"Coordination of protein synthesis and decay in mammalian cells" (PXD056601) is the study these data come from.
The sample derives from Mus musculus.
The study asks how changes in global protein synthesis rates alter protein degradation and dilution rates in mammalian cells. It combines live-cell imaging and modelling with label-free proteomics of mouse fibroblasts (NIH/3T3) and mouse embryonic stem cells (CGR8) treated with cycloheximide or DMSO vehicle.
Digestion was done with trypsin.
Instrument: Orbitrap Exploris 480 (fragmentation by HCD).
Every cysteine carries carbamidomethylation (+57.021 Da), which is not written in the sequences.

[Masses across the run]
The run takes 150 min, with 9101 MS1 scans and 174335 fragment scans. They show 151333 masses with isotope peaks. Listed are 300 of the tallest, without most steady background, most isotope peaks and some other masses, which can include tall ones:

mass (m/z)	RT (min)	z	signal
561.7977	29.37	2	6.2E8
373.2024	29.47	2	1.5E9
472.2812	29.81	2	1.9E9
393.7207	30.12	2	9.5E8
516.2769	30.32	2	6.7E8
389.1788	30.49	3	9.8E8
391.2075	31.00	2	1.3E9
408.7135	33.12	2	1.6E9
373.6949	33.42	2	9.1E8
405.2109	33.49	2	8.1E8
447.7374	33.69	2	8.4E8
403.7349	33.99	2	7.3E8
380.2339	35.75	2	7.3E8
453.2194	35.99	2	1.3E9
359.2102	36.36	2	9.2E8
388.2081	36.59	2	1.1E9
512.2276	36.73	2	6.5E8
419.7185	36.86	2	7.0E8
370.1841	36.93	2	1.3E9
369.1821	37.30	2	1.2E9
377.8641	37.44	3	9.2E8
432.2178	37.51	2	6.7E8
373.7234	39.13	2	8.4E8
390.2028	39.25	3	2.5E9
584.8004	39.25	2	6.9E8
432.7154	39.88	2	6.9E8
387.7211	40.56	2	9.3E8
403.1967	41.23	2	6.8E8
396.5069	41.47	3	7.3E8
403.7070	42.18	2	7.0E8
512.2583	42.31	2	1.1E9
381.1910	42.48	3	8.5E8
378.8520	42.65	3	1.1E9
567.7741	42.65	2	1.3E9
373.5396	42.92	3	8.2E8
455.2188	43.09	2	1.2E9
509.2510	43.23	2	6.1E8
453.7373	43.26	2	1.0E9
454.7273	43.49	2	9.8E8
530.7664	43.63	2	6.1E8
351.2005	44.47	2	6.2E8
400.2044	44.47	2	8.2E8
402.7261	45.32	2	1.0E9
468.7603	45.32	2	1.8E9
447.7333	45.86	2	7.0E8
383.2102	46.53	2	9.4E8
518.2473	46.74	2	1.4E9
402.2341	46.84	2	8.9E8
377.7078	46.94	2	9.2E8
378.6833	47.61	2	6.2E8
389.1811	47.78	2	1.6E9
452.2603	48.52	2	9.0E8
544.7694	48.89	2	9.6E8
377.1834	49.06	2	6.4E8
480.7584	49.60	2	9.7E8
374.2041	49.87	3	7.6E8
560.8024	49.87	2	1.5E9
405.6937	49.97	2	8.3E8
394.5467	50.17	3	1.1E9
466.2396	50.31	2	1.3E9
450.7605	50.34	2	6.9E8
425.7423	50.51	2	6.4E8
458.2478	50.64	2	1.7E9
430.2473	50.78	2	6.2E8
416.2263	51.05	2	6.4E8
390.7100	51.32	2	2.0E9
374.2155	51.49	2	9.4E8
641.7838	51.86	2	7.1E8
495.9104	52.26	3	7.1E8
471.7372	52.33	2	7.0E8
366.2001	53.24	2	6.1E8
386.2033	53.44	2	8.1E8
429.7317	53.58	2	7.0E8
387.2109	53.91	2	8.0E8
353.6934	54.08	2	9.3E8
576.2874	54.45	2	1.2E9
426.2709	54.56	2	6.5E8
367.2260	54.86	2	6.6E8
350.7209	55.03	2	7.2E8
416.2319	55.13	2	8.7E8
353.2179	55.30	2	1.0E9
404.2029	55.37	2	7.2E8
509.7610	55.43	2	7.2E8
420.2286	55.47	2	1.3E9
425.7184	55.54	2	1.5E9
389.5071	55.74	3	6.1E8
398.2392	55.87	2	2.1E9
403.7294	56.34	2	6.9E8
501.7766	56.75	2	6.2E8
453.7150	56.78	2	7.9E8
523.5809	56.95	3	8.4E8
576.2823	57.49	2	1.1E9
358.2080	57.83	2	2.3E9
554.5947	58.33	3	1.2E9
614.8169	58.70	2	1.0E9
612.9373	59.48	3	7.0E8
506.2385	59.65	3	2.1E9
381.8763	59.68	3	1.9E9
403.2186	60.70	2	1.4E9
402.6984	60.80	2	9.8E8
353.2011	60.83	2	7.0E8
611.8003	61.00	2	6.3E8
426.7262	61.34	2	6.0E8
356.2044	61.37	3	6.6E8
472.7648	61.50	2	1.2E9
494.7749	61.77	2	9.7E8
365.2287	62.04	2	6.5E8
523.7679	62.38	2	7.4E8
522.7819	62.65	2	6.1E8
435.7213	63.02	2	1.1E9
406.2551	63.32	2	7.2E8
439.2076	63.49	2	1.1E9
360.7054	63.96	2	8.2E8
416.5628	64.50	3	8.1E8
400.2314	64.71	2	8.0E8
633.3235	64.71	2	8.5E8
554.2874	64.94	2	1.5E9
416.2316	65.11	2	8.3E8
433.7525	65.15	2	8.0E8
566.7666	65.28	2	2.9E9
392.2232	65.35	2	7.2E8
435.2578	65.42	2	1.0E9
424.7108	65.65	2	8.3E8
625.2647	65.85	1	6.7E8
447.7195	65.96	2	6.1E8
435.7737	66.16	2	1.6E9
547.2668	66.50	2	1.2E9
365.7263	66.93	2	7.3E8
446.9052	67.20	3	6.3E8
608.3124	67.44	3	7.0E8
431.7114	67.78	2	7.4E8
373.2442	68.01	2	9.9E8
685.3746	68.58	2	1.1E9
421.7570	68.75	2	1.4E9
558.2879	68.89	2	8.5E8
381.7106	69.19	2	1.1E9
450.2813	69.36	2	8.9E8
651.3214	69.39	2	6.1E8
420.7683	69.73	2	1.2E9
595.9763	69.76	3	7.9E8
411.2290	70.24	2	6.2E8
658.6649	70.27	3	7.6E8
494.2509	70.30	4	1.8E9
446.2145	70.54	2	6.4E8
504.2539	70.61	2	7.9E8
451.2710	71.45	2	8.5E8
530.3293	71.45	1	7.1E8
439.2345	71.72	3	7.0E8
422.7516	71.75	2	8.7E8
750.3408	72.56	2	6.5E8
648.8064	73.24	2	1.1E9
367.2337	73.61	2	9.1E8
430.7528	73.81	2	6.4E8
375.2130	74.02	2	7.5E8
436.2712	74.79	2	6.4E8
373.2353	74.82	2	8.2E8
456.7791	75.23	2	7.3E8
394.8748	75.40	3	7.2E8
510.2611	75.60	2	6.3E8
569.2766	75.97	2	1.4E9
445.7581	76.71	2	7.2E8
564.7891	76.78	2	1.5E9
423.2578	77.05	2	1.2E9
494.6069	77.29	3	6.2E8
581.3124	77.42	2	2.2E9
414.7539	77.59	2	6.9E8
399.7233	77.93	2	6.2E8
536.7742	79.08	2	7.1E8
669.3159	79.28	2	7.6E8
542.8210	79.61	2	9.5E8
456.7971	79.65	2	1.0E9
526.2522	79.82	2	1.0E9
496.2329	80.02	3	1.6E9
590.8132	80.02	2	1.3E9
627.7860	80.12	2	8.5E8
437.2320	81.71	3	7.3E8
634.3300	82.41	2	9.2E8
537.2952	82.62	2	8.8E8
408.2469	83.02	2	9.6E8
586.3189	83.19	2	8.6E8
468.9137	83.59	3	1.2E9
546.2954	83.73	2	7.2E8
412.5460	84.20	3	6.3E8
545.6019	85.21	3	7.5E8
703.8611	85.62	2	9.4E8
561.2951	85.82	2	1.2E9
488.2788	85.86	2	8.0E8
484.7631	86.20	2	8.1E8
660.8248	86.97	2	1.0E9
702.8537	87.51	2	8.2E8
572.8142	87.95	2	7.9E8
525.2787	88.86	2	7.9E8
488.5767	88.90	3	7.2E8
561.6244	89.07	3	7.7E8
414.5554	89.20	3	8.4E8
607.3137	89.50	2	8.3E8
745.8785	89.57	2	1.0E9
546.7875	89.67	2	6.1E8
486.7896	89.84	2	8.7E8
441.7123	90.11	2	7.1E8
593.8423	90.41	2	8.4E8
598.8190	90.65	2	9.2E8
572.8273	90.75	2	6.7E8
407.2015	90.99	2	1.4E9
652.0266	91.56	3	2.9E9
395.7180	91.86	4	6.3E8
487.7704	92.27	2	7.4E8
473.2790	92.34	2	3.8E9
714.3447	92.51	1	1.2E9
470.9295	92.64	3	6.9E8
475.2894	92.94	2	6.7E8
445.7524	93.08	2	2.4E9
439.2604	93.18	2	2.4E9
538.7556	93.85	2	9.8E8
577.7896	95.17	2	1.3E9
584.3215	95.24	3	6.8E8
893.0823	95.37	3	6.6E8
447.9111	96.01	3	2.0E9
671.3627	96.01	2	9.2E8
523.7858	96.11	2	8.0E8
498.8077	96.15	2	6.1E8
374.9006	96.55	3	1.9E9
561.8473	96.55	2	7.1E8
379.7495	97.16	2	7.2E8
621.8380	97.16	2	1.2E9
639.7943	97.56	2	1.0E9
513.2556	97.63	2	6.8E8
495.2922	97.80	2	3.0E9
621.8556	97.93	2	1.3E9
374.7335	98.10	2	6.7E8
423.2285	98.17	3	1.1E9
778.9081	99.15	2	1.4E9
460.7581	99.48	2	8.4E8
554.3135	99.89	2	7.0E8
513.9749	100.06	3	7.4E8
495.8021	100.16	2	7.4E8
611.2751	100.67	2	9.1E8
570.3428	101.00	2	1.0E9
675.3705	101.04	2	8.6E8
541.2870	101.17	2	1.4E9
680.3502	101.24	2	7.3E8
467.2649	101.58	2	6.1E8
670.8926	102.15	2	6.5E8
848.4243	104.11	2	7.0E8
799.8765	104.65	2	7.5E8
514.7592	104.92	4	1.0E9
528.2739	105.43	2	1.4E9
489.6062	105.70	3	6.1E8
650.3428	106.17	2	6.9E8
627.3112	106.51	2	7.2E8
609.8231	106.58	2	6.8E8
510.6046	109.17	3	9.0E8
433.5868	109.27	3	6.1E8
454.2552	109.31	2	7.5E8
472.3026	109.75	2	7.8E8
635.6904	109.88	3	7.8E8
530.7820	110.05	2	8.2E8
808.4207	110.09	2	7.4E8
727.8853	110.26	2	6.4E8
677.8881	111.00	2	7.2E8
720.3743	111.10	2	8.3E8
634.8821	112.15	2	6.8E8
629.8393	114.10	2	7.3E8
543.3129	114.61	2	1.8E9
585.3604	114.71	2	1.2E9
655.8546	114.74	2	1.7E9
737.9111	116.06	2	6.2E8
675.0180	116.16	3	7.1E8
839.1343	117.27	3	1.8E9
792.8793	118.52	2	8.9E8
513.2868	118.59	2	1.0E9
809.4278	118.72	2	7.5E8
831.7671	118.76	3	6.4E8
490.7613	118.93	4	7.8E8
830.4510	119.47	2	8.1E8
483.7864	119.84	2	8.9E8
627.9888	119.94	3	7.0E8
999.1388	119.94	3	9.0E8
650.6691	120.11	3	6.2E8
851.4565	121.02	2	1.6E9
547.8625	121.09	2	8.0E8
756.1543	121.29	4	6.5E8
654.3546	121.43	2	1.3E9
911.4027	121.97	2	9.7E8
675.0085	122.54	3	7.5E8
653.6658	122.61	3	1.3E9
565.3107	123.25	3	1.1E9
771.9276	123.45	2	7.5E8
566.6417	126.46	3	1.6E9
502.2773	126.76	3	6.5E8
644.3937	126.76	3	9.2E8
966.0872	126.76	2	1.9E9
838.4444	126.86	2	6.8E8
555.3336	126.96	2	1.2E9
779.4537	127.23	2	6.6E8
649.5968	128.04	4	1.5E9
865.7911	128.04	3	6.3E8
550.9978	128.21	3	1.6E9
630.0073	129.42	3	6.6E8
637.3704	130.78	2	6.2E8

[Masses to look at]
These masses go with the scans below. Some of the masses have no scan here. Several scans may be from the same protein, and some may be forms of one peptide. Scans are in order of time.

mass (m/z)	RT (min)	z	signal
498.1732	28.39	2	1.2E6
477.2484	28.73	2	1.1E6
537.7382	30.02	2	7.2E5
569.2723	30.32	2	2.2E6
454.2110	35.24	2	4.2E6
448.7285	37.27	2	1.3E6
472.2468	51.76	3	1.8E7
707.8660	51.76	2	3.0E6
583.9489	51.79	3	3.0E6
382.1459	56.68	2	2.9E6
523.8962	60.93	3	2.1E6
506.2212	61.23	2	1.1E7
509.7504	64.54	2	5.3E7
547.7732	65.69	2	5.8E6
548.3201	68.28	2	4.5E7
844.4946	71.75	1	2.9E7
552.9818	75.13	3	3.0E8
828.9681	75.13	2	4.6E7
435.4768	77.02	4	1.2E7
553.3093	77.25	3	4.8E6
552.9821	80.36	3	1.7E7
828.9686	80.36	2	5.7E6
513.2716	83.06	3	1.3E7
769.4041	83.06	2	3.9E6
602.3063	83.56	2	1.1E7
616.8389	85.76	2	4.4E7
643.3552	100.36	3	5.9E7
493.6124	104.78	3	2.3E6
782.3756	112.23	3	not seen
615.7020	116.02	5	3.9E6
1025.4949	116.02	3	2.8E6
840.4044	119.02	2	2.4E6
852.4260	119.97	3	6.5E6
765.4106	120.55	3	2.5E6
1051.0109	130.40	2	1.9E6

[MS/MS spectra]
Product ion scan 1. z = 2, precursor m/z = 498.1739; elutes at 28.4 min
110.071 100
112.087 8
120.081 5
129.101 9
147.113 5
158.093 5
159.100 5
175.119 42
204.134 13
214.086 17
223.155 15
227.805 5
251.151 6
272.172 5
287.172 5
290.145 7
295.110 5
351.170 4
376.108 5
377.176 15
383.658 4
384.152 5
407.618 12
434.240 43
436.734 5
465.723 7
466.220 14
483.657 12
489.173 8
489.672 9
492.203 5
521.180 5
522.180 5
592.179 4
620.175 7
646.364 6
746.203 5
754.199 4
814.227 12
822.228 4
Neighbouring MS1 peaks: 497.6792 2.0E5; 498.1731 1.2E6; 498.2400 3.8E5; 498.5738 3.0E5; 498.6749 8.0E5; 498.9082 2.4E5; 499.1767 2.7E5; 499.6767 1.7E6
Putative peptide: no reliable match

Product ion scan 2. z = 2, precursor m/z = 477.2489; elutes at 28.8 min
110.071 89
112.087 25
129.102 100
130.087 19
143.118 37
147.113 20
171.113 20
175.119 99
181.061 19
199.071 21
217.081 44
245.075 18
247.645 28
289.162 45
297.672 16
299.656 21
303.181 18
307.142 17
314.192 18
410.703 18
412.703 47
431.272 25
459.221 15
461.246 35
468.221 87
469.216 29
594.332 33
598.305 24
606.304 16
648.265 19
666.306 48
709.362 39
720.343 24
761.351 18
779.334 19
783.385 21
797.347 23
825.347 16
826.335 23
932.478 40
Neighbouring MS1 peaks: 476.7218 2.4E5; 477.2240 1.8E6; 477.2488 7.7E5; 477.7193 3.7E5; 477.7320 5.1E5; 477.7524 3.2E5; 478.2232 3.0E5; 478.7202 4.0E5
Putative peptide: GLANHGQTR [95%]
Explained peaks: {"175.119": "y1", "110.071": "H immonium", "143.118": "a2", "461.246": "y4", "112.087": "R-NH3 immonium", "598.305": "y5", "299.656": "y5++", "783.385": "y7", "171.113": "b2"}

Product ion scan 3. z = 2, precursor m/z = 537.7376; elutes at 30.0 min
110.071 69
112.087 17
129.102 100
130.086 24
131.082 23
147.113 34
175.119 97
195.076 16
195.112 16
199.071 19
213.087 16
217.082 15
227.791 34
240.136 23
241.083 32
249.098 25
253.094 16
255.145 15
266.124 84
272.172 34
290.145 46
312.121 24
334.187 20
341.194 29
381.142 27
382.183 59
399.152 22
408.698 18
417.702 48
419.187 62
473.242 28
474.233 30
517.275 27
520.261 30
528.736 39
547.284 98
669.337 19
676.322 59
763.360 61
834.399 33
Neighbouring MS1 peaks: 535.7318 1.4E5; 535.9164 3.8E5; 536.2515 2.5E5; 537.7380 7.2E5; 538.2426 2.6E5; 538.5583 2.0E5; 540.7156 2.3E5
Putative peptide: [Gln->pyro-Glu]-QEASEKEDR [99%]
Explained peaks: {"547.284": "y4", "175.119": "y1", "419.187": "y3", "763.360": "y6", "382.183": "y6++", "676.322": "y5", "417.702": "y7++", "290.145": "y2", "528.736": "prec-H2O++", "834.399": "y7", "241.083": "b2", "381.142": "b4-H2O", "312.121": "b3", "399.152": "b4", "199.071": "int SE-H2O", "408.698": "y7-H2O++", "112.087": "R-NH3 immonium", "213.087": "a2", "217.082": "int SE"}

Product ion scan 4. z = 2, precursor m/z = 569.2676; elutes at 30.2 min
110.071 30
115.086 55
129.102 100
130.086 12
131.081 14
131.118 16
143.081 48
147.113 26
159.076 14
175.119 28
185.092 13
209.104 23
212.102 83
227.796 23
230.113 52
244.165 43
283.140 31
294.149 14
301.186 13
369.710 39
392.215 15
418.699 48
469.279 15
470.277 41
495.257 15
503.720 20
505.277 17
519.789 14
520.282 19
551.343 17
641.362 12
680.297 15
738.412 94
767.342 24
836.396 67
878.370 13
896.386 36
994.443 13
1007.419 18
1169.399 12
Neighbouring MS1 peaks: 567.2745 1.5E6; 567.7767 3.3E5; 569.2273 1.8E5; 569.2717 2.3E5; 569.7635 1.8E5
Putative peptide: IQESCQSGTK [90%]
Explained peaks: {"129.102": "y1-H2O", "896.386": "y8", "147.113": "y1", "767.342": "y7", "503.720": "y9-H2O++", "520.282": "y5", "1007.419": "y9-NH3", "680.297": "y6", "392.215": "y4", "878.370": "y8-H2O", "130.086": "y1-NH3"}

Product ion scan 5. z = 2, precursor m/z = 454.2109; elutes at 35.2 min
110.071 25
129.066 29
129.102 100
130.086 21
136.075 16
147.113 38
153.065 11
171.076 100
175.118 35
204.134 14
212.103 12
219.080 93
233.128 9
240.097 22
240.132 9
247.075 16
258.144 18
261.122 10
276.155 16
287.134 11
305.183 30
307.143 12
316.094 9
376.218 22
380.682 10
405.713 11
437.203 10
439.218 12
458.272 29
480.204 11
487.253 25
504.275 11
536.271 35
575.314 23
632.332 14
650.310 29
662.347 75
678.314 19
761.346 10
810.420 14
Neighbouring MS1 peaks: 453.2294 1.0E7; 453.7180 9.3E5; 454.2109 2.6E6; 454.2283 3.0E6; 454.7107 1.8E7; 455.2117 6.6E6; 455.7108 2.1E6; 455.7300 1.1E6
Putative peptide: EQNPYEK [99%]
Explained peaks: {"129.102": "y1-H2O", "147.113": "y1", "536.271": "y4", "650.310": "y5", "240.097": "b2-H2O", "130.086": "y1-NH3", "258.144": "y2-H2O", "276.155": "y2", "136.075": "Y immonium", "439.218": "y3", "380.682": "y6-H2O++", "761.346": "y6-NH3"}
Probably co-isolated: DMSAQATGK (2+, m/z 454.71): y2 204.134, b2 247.075, y3 305.183, y4 376.218, y5 504.275, y6 575.314, y7 662.347

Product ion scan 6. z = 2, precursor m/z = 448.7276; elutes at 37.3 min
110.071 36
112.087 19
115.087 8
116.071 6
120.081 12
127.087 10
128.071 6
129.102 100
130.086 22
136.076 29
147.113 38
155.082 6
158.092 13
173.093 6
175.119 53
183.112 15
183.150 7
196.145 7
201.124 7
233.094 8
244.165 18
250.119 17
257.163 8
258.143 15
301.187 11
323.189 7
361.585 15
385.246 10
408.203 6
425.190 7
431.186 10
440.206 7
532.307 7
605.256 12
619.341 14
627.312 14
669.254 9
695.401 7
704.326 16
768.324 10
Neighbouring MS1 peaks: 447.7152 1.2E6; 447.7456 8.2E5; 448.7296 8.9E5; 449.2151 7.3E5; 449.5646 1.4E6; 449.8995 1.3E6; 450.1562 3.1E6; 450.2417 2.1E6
Putative peptide: NYSSAVQK [90%]
Explained peaks: {"129.102": "y1-H2O", "147.113": "y1", "136.076": "Y immonium", "130.086": "y1-NH3", "250.119": "a2", "258.143": "y2-NH3", "619.341": "y6", "605.256": "b6-NH3", "257.163": "y2-H2O", "440.206": "prec-NH3++", "532.307": "y5"}

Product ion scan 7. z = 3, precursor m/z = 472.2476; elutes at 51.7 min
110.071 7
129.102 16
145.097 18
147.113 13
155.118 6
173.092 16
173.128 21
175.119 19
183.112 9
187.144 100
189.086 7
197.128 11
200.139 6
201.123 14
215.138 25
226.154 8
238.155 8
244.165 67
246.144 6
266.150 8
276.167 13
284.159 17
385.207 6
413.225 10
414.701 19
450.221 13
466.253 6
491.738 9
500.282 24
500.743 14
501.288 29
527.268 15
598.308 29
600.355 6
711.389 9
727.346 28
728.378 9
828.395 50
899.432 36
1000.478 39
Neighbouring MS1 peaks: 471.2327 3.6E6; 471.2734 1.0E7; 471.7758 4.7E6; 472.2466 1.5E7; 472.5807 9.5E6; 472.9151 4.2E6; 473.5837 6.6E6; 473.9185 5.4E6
Putative peptide: LSTLTATEANHTR [99%]
Explained peaks: {"187.144": "int TL-CO", "828.395": "y7", "1000.478": "y9", "899.432": "y8", "598.308": "y5", "727.346": "y6", "215.138": "int TL", "173.128": "a2", "414.701": "y7++", "175.119": "y1", "145.097": "int TA-CO", "284.159": "b3-H2O", "173.092": "int TA", "527.268": "y4", "201.123": "b2", "500.743": "y9++", "276.167": "y2", "450.221": "y8++", "197.128": "int TL-H2O", "413.225": "y3", "183.112": "b2-H2O", "491.738": "y9-H2O++", "189.086": "int ST", "110.071": "H immonium"}

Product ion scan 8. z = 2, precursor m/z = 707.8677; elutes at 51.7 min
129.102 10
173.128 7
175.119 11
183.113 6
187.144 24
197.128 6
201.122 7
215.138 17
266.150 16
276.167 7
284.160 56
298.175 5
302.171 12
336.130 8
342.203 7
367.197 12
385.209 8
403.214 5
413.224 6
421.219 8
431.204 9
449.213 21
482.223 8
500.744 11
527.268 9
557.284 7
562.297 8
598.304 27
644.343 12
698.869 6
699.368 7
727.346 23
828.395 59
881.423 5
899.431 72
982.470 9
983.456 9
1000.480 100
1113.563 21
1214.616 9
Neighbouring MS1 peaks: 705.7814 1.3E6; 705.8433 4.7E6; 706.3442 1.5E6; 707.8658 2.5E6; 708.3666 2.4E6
The same neutral mass as scan 7, at another charge and at about the same time. Shared peaks include that scan's y3, y4, y5, y6, y7, y8, y9 and y9++.
Putative peptide: LSTLTATEANHTR [99%]
Explained peaks: {"1000.480": "y9", "899.431": "y8", "828.395": "y7", "284.160": "b3-H2O", "598.304": "y5", "187.144": "int TL-CO", "727.346": "y6", "1113.563": "y10", "215.138": "int TL", "302.171": "b3", "175.119": "y1", "500.744": "y9++", "983.456": "y9-NH3", "527.268": "y4", "982.470": "y9-H2O", "1214.616": "y11", "201.122": "b2", "173.128": "a2", "276.167": "y2", "557.284": "y10++", "699.368": "prec-H2O++ M+1", "197.128": "int TL-H2O", "183.113": "b2-H2O", "698.869": "prec-H2O++", "413.224": "y3", "881.423": "y8-H2O"}

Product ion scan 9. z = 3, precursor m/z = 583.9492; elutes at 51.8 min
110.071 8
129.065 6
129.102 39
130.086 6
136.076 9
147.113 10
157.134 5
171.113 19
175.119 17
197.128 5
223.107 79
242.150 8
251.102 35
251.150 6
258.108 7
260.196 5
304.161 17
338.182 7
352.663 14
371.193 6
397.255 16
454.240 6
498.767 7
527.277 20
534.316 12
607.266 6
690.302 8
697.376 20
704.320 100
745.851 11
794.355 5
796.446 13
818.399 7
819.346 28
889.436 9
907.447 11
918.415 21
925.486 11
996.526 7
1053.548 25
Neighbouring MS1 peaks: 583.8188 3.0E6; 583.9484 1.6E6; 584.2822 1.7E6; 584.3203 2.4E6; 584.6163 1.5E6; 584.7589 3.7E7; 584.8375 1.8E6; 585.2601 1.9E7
Putative peptide: MKTEEELAKEEQER [90%]
Explained peaks: {"304.161": "y2", "175.119": "y1", "745.851": "y12++", "889.436": "y7", "690.302": "y5", "818.399": "y6"}
Probably co-isolated: IGAEVYHHLK (2+, m/z 583.82): y1 147.113, b2 171.113, b3 242.150, y2 260.196, b4 371.193, y3 397.255, y4 534.316, y5 697.376, y6 796.446, b8 907.447, y7 925.486, y8 996.526, y9 1053.548

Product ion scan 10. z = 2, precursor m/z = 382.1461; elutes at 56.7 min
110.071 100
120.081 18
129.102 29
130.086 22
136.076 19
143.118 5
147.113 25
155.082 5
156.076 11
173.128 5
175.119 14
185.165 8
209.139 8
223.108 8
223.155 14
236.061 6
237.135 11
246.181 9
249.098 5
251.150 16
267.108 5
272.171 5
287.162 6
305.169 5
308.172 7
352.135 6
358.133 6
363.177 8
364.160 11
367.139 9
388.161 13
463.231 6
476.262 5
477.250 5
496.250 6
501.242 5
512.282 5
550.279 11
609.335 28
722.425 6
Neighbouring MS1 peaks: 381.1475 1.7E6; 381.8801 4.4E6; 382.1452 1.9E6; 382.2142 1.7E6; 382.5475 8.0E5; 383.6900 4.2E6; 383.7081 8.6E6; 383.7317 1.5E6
Putative peptide: none found

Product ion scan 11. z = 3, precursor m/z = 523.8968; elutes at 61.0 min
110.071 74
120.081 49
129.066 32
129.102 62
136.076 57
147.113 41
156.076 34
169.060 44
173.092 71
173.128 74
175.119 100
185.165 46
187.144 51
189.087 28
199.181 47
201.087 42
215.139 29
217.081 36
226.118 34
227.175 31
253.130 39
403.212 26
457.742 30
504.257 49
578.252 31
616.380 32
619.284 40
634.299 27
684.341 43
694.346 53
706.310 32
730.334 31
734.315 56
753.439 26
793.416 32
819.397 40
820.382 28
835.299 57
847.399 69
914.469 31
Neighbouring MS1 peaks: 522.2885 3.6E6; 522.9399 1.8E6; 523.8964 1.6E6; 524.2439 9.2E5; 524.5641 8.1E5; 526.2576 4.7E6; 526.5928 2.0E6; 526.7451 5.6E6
Putative peptide: GQSEEDMVGRPMPH [85%]
Explained peaks: {"110.071": "H immonium", "694.346": "y6", "169.060": "b2-NH3", "253.130": "y2", "156.076": "y1", "793.416": "y7"}

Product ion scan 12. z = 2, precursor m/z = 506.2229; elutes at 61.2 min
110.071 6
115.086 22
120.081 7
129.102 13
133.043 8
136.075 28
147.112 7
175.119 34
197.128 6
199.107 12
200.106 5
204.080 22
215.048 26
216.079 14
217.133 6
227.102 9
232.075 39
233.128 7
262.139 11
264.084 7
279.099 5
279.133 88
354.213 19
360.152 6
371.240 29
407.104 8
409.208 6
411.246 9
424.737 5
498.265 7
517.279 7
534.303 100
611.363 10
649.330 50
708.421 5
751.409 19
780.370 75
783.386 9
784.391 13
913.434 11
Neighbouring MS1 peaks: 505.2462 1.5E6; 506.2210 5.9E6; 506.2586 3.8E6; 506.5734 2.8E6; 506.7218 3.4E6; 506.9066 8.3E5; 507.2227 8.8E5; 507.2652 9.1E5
Putative peptide: ACMDYPVR [99%]
Explained peaks: {"534.303": "y4", "780.370": "y6", "649.330": "y5", "232.075": "b2", "175.119": "y1", "371.240": "y3", "136.075": "Y immonium", "204.080": "a2", "354.213": "y3-NH3", "133.043": "C(cam) immonium", "407.104": "int CMD", "517.279": "y4-NH3", "197.128": "int PV", "279.099": "int DY"}

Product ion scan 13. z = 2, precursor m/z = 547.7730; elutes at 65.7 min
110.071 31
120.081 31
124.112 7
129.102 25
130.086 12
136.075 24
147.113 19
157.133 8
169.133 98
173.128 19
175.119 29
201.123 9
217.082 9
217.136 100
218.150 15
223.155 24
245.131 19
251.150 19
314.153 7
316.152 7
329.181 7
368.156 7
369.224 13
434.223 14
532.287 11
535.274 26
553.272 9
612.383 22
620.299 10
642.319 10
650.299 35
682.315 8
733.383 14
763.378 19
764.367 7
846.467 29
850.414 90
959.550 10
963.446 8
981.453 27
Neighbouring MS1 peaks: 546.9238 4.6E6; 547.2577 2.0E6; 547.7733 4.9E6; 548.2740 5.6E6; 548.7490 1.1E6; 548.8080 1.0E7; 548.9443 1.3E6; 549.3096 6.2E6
Putative peptide: IMSIDTSEAK [99%]
Explained peaks: {"217.136": "a2", "850.414": "y8", "650.299": "y6", "981.453": "y9", "535.274": "y5", "129.102": "y1-H2O", "763.378": "y7", "245.131": "b2", "147.113": "y1", "218.150": "y2", "434.223": "y4", "130.086": "y1-NH3", "217.082": "int DT", "201.123": "y2-NH3", "963.446": "y9-H2O", "316.152": "int SID", "314.153": "b3-H2O", "329.181": "y3-H2O"}

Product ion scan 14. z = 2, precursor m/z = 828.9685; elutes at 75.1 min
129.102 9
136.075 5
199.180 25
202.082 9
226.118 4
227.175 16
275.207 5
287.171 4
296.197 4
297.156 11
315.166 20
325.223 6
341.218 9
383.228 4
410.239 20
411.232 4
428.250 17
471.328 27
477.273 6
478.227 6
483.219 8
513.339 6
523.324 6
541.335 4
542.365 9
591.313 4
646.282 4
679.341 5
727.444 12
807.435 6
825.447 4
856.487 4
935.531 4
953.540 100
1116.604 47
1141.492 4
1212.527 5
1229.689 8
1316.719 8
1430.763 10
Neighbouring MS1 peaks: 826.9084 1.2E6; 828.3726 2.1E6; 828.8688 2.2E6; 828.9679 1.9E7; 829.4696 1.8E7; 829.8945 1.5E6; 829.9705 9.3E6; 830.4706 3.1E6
Putative peptide: LINSLYPEGQAPVKK [99%]
Explained peaks: {"953.540": "y9", "1116.604": "y10", "471.328": "y4", "199.180": "a2", "410.239": "b4-H2O", "315.166": "int INS", "428.250": "b4", "227.175": "b2", "727.444": "y7", "297.156": "int QAP", "1430.763": "y13", "341.218": "b3", "129.102": "y1-H2O", "542.365": "y5", "202.082": "int NS", "483.219": "int PEGQA", "1229.689": "y11", "1316.719": "y12", "477.273": "y9++", "513.339": "a5", "523.324": "b5-H2O", "478.227": "int NSLY", "325.223": "int PVK", "275.207": "y2", "136.075": "Y immonium", "935.531": "y9-H2O", "856.487": "y8", "541.335": "b5"}

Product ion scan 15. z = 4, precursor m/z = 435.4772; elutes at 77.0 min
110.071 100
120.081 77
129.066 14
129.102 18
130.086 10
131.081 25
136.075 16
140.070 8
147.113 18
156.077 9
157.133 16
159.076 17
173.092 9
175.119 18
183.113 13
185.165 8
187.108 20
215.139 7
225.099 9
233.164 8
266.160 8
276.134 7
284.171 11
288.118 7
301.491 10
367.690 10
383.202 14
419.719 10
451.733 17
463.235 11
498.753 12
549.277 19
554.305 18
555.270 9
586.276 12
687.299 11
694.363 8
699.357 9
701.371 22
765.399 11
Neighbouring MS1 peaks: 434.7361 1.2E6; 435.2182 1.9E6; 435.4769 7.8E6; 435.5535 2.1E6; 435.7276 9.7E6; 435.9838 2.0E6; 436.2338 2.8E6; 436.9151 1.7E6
Putative peptide: GALSAELTASHFGGGVHK [99%]
Explained peaks: {"110.071": "H immonium", "120.081": "F immonium", "131.081": "int SA-CO", "701.371": "y7", "549.277": "y11++", "147.113": "y1", "554.305": "y6", "129.102": "y1-H2O", "159.076": "int SA", "129.066": "b2", "498.753": "y10++", "284.171": "y2", "463.235": "y9++", "130.086": "y1-NH3", "419.719": "y8++", "173.092": "int TA", "225.099": "int SH", "266.160": "y2-H2O", "288.118": "int SAE", "215.139": "int LT"}

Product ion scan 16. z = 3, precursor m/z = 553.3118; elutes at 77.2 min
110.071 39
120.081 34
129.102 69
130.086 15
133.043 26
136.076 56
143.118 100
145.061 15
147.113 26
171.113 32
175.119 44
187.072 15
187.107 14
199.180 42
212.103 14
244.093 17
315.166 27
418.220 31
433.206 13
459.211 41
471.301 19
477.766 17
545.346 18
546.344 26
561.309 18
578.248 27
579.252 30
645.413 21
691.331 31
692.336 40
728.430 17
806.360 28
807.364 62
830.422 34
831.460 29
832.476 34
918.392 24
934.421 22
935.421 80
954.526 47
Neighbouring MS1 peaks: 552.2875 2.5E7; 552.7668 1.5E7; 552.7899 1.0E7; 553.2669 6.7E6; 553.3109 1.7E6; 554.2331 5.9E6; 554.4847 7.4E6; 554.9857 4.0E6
Relative to scan 14, the neutral mass is about 0.99 Da heavier. Moved by the same mass, divided by the ion's charge: scan 14's y7 to 728.430, y9 to 954.526, y9++ to 477.766.
Putative peptide: LINSLYPEGQ[Deamidated]APVKK [55%]
Explained peaks: {"129.102": "y1-H2O", "136.076": "Y immonium", "954.526": "y9", "199.180": "a2", "147.113": "y1", "728.430": "y7", "477.766": "y9++", "130.086": "y1-NH3"}

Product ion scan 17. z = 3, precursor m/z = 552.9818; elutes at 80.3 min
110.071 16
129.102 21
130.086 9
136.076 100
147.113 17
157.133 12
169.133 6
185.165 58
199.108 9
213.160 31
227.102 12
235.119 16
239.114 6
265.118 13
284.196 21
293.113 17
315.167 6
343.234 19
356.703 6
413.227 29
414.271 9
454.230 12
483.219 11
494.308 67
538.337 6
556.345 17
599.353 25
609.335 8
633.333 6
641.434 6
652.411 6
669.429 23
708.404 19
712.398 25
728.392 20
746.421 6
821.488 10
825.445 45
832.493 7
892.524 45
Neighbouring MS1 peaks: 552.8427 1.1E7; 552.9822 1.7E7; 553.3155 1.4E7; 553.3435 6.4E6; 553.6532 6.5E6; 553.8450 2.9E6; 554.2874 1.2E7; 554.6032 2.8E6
Putative peptide: KLINSLYPEGQAPVK [99%]
Explained peaks: {"136.076": "Y immonium", "825.445": "y8", "413.227": "y8++", "599.353": "y6", "669.429": "b6", "129.102": "y1-H2O", "728.392": "y7", "343.234": "y3", "556.345": "b5", "147.113": "y1", "227.102": "int PE", "483.219": "int PEGQA", "130.086": "y1-NH3", "199.108": "int PE-CO", "414.271": "y4", "832.493": "b7", "538.337": "b5-H2O", "315.167": "int INS", "641.434": "a6", "169.133": "b3-H2O++"}

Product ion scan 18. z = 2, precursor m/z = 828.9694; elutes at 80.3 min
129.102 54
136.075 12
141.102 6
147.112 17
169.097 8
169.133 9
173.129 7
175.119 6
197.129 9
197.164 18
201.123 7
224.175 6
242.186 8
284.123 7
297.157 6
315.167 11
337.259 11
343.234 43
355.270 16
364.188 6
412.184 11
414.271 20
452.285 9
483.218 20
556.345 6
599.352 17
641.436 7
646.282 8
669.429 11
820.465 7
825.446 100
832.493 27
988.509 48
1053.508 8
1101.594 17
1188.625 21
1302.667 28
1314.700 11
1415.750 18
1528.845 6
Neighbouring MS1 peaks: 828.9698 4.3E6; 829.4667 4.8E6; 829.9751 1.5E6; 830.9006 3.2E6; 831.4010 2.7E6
Same neutral mass as scan 17, in a different charge state and at about the same time. The peaks in common include that scan's b5, b6, b7, y1, y3, y4, y6 and y8.
Putative peptide: KLINSLYPEGQAPVK [99%]
Explained peaks: {"825.446": "y8", "129.102": "y1-H2O", "988.509": "y9", "343.234": "y3", "1302.667": "y12", "832.493": "b7", "1188.625": "y11", "414.271": "y4", "483.218": "int PEGQA", "1415.750": "y13", "599.352": "y6", "1101.594": "y10", "147.112": "y1", "355.270": "b3", "136.075": "Y immonium", "412.184": "int PEGQ", "1314.700": "b12", "315.167": "int INS", "669.429": "b6", "337.259": "b3-H2O", "452.285": "b4-NH3", "197.129": "int PV", "169.133": "int PV-CO", "169.097": "int AP", "242.186": "b2", "284.123": "int PEG", "201.123": "int SL", "641.436": "a6", "173.129": "int SL-CO", "556.345": "b5", "1528.845": "y14", "141.102": "int AP-CO", "297.157": "int QAP", "364.188": "int SLY", "224.175": "b2-H2O"}

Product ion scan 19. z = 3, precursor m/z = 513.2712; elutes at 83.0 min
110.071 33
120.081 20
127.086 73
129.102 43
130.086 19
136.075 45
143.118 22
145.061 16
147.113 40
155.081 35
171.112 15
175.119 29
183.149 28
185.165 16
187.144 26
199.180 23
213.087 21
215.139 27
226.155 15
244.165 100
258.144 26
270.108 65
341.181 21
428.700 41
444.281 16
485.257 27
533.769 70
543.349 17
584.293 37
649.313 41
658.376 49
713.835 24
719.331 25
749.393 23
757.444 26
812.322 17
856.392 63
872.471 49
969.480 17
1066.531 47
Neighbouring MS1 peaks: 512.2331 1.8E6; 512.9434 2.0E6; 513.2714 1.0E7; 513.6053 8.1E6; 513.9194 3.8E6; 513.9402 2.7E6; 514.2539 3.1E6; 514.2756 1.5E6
Putative peptide: SGIITPIHEQWEK [99%]
Explained peaks: {"533.769": "y8++", "856.392": "y6", "1066.531": "y8", "129.102": "y1-H2O", "428.700": "y6++", "147.113": "y1", "584.293": "y9++", "110.071": "H immonium", "258.144": "b3", "719.331": "y5", "130.086": "y1-NH3", "969.480": "y7", "145.061": "b2"}

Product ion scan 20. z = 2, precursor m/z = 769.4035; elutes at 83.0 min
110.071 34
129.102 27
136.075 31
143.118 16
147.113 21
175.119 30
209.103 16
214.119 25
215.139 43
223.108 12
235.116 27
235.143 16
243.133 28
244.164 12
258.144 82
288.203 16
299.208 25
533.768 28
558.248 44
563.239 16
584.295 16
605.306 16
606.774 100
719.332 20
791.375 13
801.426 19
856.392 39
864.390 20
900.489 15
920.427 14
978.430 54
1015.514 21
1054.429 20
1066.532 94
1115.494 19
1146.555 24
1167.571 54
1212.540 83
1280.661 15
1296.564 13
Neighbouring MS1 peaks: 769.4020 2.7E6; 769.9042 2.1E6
The same neutral mass as scan 19, at another charge and at about the same time. Shared peaks include scan 19's b3, y1, y5, y6, y8, y8++ and y9++.
Putative peptide: SGIITPIHEQWEK [99%]
Explained peaks: {"1066.532": "y8", "258.144": "b3", "1167.571": "y9", "856.392": "y6", "110.071": "H immonium", "533.768": "y8++", "129.102": "y1-H2O", "147.113": "y1", "719.332": "y5", "584.295": "y9++", "605.306": "int PIHEQ", "1280.661": "y10"}

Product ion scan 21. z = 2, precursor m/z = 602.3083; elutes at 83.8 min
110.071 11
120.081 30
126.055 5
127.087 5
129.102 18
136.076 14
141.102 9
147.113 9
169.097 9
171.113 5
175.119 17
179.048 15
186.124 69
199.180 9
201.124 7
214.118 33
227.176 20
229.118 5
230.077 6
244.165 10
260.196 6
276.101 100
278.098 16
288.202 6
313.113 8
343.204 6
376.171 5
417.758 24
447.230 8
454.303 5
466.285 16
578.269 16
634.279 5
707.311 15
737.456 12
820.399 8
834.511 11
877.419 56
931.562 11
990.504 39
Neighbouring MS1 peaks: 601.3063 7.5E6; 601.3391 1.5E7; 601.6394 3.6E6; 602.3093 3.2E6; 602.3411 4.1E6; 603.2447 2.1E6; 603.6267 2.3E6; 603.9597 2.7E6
Putative peptide: NVIGLQ[Deamidated]MGTNR [99%]
Explained peaks: {"186.124": "a2", "877.419": "y8", "990.504": "y9", "214.118": "b2", "175.119": "y1", "578.269": "y5", "707.311": "y6", "820.399": "y7", "447.230": "y4"}

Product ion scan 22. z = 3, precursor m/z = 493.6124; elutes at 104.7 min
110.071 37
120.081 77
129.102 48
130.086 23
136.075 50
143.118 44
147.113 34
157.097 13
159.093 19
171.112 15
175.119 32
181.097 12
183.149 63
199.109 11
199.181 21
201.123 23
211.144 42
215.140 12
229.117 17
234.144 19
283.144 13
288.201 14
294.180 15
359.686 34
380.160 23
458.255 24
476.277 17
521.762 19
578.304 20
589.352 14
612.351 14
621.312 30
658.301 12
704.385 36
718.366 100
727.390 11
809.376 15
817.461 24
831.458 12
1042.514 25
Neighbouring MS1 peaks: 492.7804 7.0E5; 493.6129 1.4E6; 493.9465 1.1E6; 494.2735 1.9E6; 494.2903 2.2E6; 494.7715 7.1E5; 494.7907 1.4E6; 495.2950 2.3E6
Putative peptide: IPLLSDLN[Deamidated]HQISK [80%]; or IPLLSDLNHQ[Deamidated]ISK [15%]
Too few site-determining ions to place the modification firmly.
Explained peaks (top candidate): {"183.149": "a2", "129.102": "y1-H2O", "211.144": "b2", "110.071": "H immonium", "147.113": "y1", "1042.514": "y9", "130.086": "y1-NH3", "578.304": "y10++", "521.762": "y9++", "234.144": "y2", "612.351": "y5"}

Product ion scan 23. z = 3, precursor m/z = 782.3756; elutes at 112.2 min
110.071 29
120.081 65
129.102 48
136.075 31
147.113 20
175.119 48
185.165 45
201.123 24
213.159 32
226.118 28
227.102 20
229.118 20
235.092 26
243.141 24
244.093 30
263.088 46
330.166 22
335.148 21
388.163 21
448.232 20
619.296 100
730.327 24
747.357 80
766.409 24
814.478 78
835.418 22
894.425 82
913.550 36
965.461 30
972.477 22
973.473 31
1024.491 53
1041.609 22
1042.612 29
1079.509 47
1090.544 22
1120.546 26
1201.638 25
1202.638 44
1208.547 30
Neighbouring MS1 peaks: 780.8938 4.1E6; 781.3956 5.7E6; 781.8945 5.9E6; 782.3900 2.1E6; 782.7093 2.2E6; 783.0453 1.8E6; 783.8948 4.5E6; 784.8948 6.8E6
Putative peptide: NKPEPTVEEIENAFQGNLCR [99%]
Explained peaks: {"619.296": "y5", "894.425": "y7", "747.357": "y6", "120.081": "F immonium", "1024.491": "b9", "175.119": "y1", "1079.509": "y9", "244.093": "int EN", "1208.547": "y10", "965.461": "y8", "226.118": "b2-NH3", "1120.546": "b10-NH3", "766.409": "b7", "201.123": "int TV", "730.327": "y6-NH3", "330.166": "int TVE", "388.163": "int NLC", "335.148": "y2", "229.118": "int VE", "227.102": "int PE", "448.232": "y3"}

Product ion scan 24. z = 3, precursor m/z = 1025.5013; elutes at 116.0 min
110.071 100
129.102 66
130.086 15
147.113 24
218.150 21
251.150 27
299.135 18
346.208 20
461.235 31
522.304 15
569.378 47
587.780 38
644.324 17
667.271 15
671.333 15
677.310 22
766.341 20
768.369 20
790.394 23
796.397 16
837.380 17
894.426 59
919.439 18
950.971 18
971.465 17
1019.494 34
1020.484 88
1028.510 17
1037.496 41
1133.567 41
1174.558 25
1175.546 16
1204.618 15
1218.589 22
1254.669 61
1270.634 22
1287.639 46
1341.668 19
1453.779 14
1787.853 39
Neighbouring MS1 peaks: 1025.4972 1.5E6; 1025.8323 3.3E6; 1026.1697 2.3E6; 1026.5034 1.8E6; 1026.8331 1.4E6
Putative peptide: KMDEYVASLHLPSFDAHLTELTDDQAK [99%]
Explained peaks: {"110.071": "H immonium", "1020.484": "y9", "129.102": "y1-H2O", "894.426": "y16++", "1287.639": "b11", "1133.567": "y10", "1037.496": "b9", "1787.853": "y16", "587.780": "b10++", "1019.494": "y18++", "461.235": "y4", "251.150": "int LH", "1174.558": "b10", "147.113": "y1", "790.394": "y7", "677.310": "y6", "1270.634": "y11", "218.150": "y2", "766.341": "b6", "346.208": "y3", "1341.668": "y12", "950.971": "y17++", "919.439": "y8", "971.465": "b17++", "837.380": "b7", "644.324": "b11++", "1204.618": "y22++", "667.271": "b5", "130.086": "y1-NH3", "671.333": "y12++"}

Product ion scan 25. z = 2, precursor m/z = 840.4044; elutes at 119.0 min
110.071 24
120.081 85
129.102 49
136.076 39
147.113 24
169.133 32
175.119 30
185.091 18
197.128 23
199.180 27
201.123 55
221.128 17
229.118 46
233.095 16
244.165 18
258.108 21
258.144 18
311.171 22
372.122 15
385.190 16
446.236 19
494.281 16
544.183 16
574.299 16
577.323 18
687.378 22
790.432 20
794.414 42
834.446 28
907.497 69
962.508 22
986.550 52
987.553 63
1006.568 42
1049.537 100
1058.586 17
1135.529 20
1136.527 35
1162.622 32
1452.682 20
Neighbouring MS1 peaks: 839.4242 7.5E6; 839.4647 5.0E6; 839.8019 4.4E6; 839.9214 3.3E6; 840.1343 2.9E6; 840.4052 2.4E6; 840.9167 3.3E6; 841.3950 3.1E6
Putative peptide: Q[Deamidated]MEQISQFLQAAER [50%]; or QMEQ[Deamidated]ISQFLQAAER [45%]
Too few site-determining ions to place the modification firmly.
Explained peaks (top candidate): {"1049.537": "y9", "120.081": "F immonium", "1162.622": "y10", "175.119": "y1", "834.446": "y7", "687.378": "y6", "962.508": "y8", "446.236": "y4", "233.095": "a2", "574.299": "y5", "372.122": "b3-H2O"}

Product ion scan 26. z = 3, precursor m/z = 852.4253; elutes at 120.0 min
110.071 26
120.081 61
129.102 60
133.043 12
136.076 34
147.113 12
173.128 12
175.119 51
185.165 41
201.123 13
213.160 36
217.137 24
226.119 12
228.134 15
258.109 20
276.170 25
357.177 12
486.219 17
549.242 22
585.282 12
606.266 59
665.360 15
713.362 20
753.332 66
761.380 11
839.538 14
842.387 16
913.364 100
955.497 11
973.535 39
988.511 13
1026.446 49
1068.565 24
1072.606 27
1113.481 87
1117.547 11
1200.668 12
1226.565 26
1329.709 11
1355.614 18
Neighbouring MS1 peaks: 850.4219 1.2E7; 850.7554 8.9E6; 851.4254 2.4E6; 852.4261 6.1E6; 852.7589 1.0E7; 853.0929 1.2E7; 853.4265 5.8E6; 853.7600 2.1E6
Putative peptide: VLFKPGTTEVQELSLCFGGMADR [99%]
Explained peaks: {"913.364": "y8", "1113.481": "y10", "753.332": "y7", "120.081": "F immonium", "606.266": "y6", "175.119": "y1", "1026.446": "y9", "185.165": "a2", "973.535": "b9", "213.160": "b2", "1072.606": "b10", "1226.565": "y11", "276.170": "int FK", "549.242": "y5", "258.109": "int QE", "1355.614": "y12", "486.219": "int EVQE", "665.360": "b12++", "228.134": "int VQ", "201.123": "int LS", "133.043": "C(cam) immonium", "1200.668": "b11", "357.177": "int EVQ", "173.128": "int LS-CO", "1329.709": "b12"}

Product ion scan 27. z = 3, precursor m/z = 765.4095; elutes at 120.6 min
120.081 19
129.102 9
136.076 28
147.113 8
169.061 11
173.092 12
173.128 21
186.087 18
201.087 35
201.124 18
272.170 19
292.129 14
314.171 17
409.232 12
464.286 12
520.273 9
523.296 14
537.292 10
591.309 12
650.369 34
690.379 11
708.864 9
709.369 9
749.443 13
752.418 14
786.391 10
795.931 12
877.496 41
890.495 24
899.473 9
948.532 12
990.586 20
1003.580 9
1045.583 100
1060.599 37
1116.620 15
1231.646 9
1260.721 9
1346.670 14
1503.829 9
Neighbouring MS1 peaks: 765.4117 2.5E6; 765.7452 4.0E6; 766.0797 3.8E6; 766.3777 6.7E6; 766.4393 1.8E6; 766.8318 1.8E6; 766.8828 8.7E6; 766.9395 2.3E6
Putative peptide: AELYQVSPDSTLLQVLQHPR [99%]
Explained peaks: {"877.496": "y7", "201.087": "b2", "650.369": "y5", "136.076": "Y immonium", "990.586": "y8", "272.170": "y2", "314.171": "b3", "752.418": "y13++", "749.443": "y6", "409.232": "y3", "795.931": "y14++", "173.092": "a2", "537.292": "y4", "1503.829": "y13"}
Probably co-isolated: GQDDAPAGGIWGFIK (2+, m/z 766.38): y1 147.113, b2 186.087, y4 464.286, y9 948.532, y10 1045.583, y11 1116.620, y12 1231.646, y13 1346.670

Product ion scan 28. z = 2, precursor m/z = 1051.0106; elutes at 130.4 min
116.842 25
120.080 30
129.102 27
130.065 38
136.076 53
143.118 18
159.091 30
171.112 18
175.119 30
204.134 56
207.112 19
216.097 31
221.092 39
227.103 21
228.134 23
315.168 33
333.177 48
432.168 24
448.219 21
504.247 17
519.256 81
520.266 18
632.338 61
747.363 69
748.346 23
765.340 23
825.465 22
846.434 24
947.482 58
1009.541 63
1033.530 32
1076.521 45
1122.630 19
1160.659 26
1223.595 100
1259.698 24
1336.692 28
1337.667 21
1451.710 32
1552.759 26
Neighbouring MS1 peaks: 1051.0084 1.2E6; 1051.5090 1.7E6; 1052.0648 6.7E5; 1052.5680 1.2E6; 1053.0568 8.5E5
Putative peptide: YGINTTDIFQ[Deamidated]TVDLWEGK [99%]
Explained peaks: {"1223.595": "y10", "519.256": "y4", "747.363": "y6", "632.338": "y5", "947.482": "y8", "204.134": "y2", "136.076": "Y immonium", "333.177": "y3", "1076.521": "y9", "221.092": "b2", "315.168": "y3-H2O", "1451.710": "y12", "216.097": "int NT", "120.080": "F immonium", "159.091": "W immonium", "129.102": "y1-H2O", "1552.759": "y13", "846.434": "y7", "228.134": "int IN", "765.340": "b7", "448.219": "b4", "143.118": "int GI-CO", "171.112": "int GI"}

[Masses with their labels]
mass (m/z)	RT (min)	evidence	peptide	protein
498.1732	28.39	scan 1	unassigned	-
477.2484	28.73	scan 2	GLANHGQTR	Mta1
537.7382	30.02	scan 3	[Gln->pyro-Glu]-QEASEKEDR	Lrrc47
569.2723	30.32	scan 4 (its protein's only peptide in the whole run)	IQESCQSGTK	Pimreg (rests on one peptide)
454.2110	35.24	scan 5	EQNPYEK	Pttg1ip
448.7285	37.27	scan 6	NYSSAVQK	Ophn1
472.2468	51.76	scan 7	LSTLTATEANHTR	Nop14
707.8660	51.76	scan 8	LSTLTATEANHTR	Nop14
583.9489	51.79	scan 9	MKTEEELAKEEQER	Nop14
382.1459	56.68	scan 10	unassigned	-
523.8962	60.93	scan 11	GQSEEDMVGRPMPH	Xdh
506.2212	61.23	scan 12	ACMDYPVR	Pttg1ip
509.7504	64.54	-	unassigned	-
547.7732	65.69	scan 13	IMSIDTSEAK	Xdh
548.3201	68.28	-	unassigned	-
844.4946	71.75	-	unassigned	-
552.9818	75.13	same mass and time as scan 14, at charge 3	LINSLYPEGQAPVKK	Tagln2
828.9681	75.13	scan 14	LINSLYPEGQAPVKK	Tagln2
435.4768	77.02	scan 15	GALSAELTASHFGGGVHK	Nop14
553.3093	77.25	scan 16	LINSLYPEGQ[Deamidated]APVKK (uncertain)	Tagln2, if the peptide is right
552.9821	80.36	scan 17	KLINSLYPEGQAPVK	Tagln2
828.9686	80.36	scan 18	KLINSLYPEGQAPVK	Tagln2
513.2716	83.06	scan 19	SGIITPIHEQWEK	Psmf1
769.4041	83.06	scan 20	SGIITPIHEQWEK	Psmf1
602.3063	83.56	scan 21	NVIGLQ[Deamidated]MGTNR	Tagln2
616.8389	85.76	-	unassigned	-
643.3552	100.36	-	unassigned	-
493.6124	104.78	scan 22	IPLLSDLN[Deamidated]HQISK (site uncertain)	Prdx4
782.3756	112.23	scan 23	NKPEPTVEEIENAFQGNLCR	Xdh
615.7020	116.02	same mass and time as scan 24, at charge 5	KMDEYVASLHLPSFDAHLTELTDDQAK	Ahcyl1
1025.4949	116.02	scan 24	KMDEYVASLHLPSFDAHLTELTDDQAK	Ahcyl1
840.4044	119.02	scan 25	Q[Deamidated]MEQISQFLQAAER (site uncertain)	Tagln2
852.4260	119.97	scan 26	VLFKPGTTEVQELSLCFGGMADR	Xdh
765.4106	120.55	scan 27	AELYQVSPDSTLLQVLQHPR	Ttc4
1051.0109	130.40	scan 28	YGINTTDIFQ[Deamidated]TVDLWEGK	Tagln2

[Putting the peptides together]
- Scans 5 and 12: 2 peptides of Pituitary tumor-transforming gene 1 protein-interacting protein (Pttg1ip, Q8R143). These scans cover residues 62-69 and 167-173 of its 174 residues.
- Scans 7, 8, 9 and 15: 3 peptides of Nucleolar protein 14 (Nop14, Q8R3N1). These scans cover residues 154-171, 270-283 and 675-687 of its 860 residues.
- Scans 11, 13, 23 and 26: 4 peptides of Xanthine dehydrogenase/oxidase (Xdh, Q00519). These scans cover residues 132-151, 442-464, 569-582 and 620-629 of its 1335 residues.
- Scans 14, 17, 18, 21, 25 and 28: 5 peptides of Transgelin-2 (Tagln2, Q9WVA4). These scans cover residues 64-79, 89-120 and 172-182 of its 199 residues. Scan 16 may belong here too.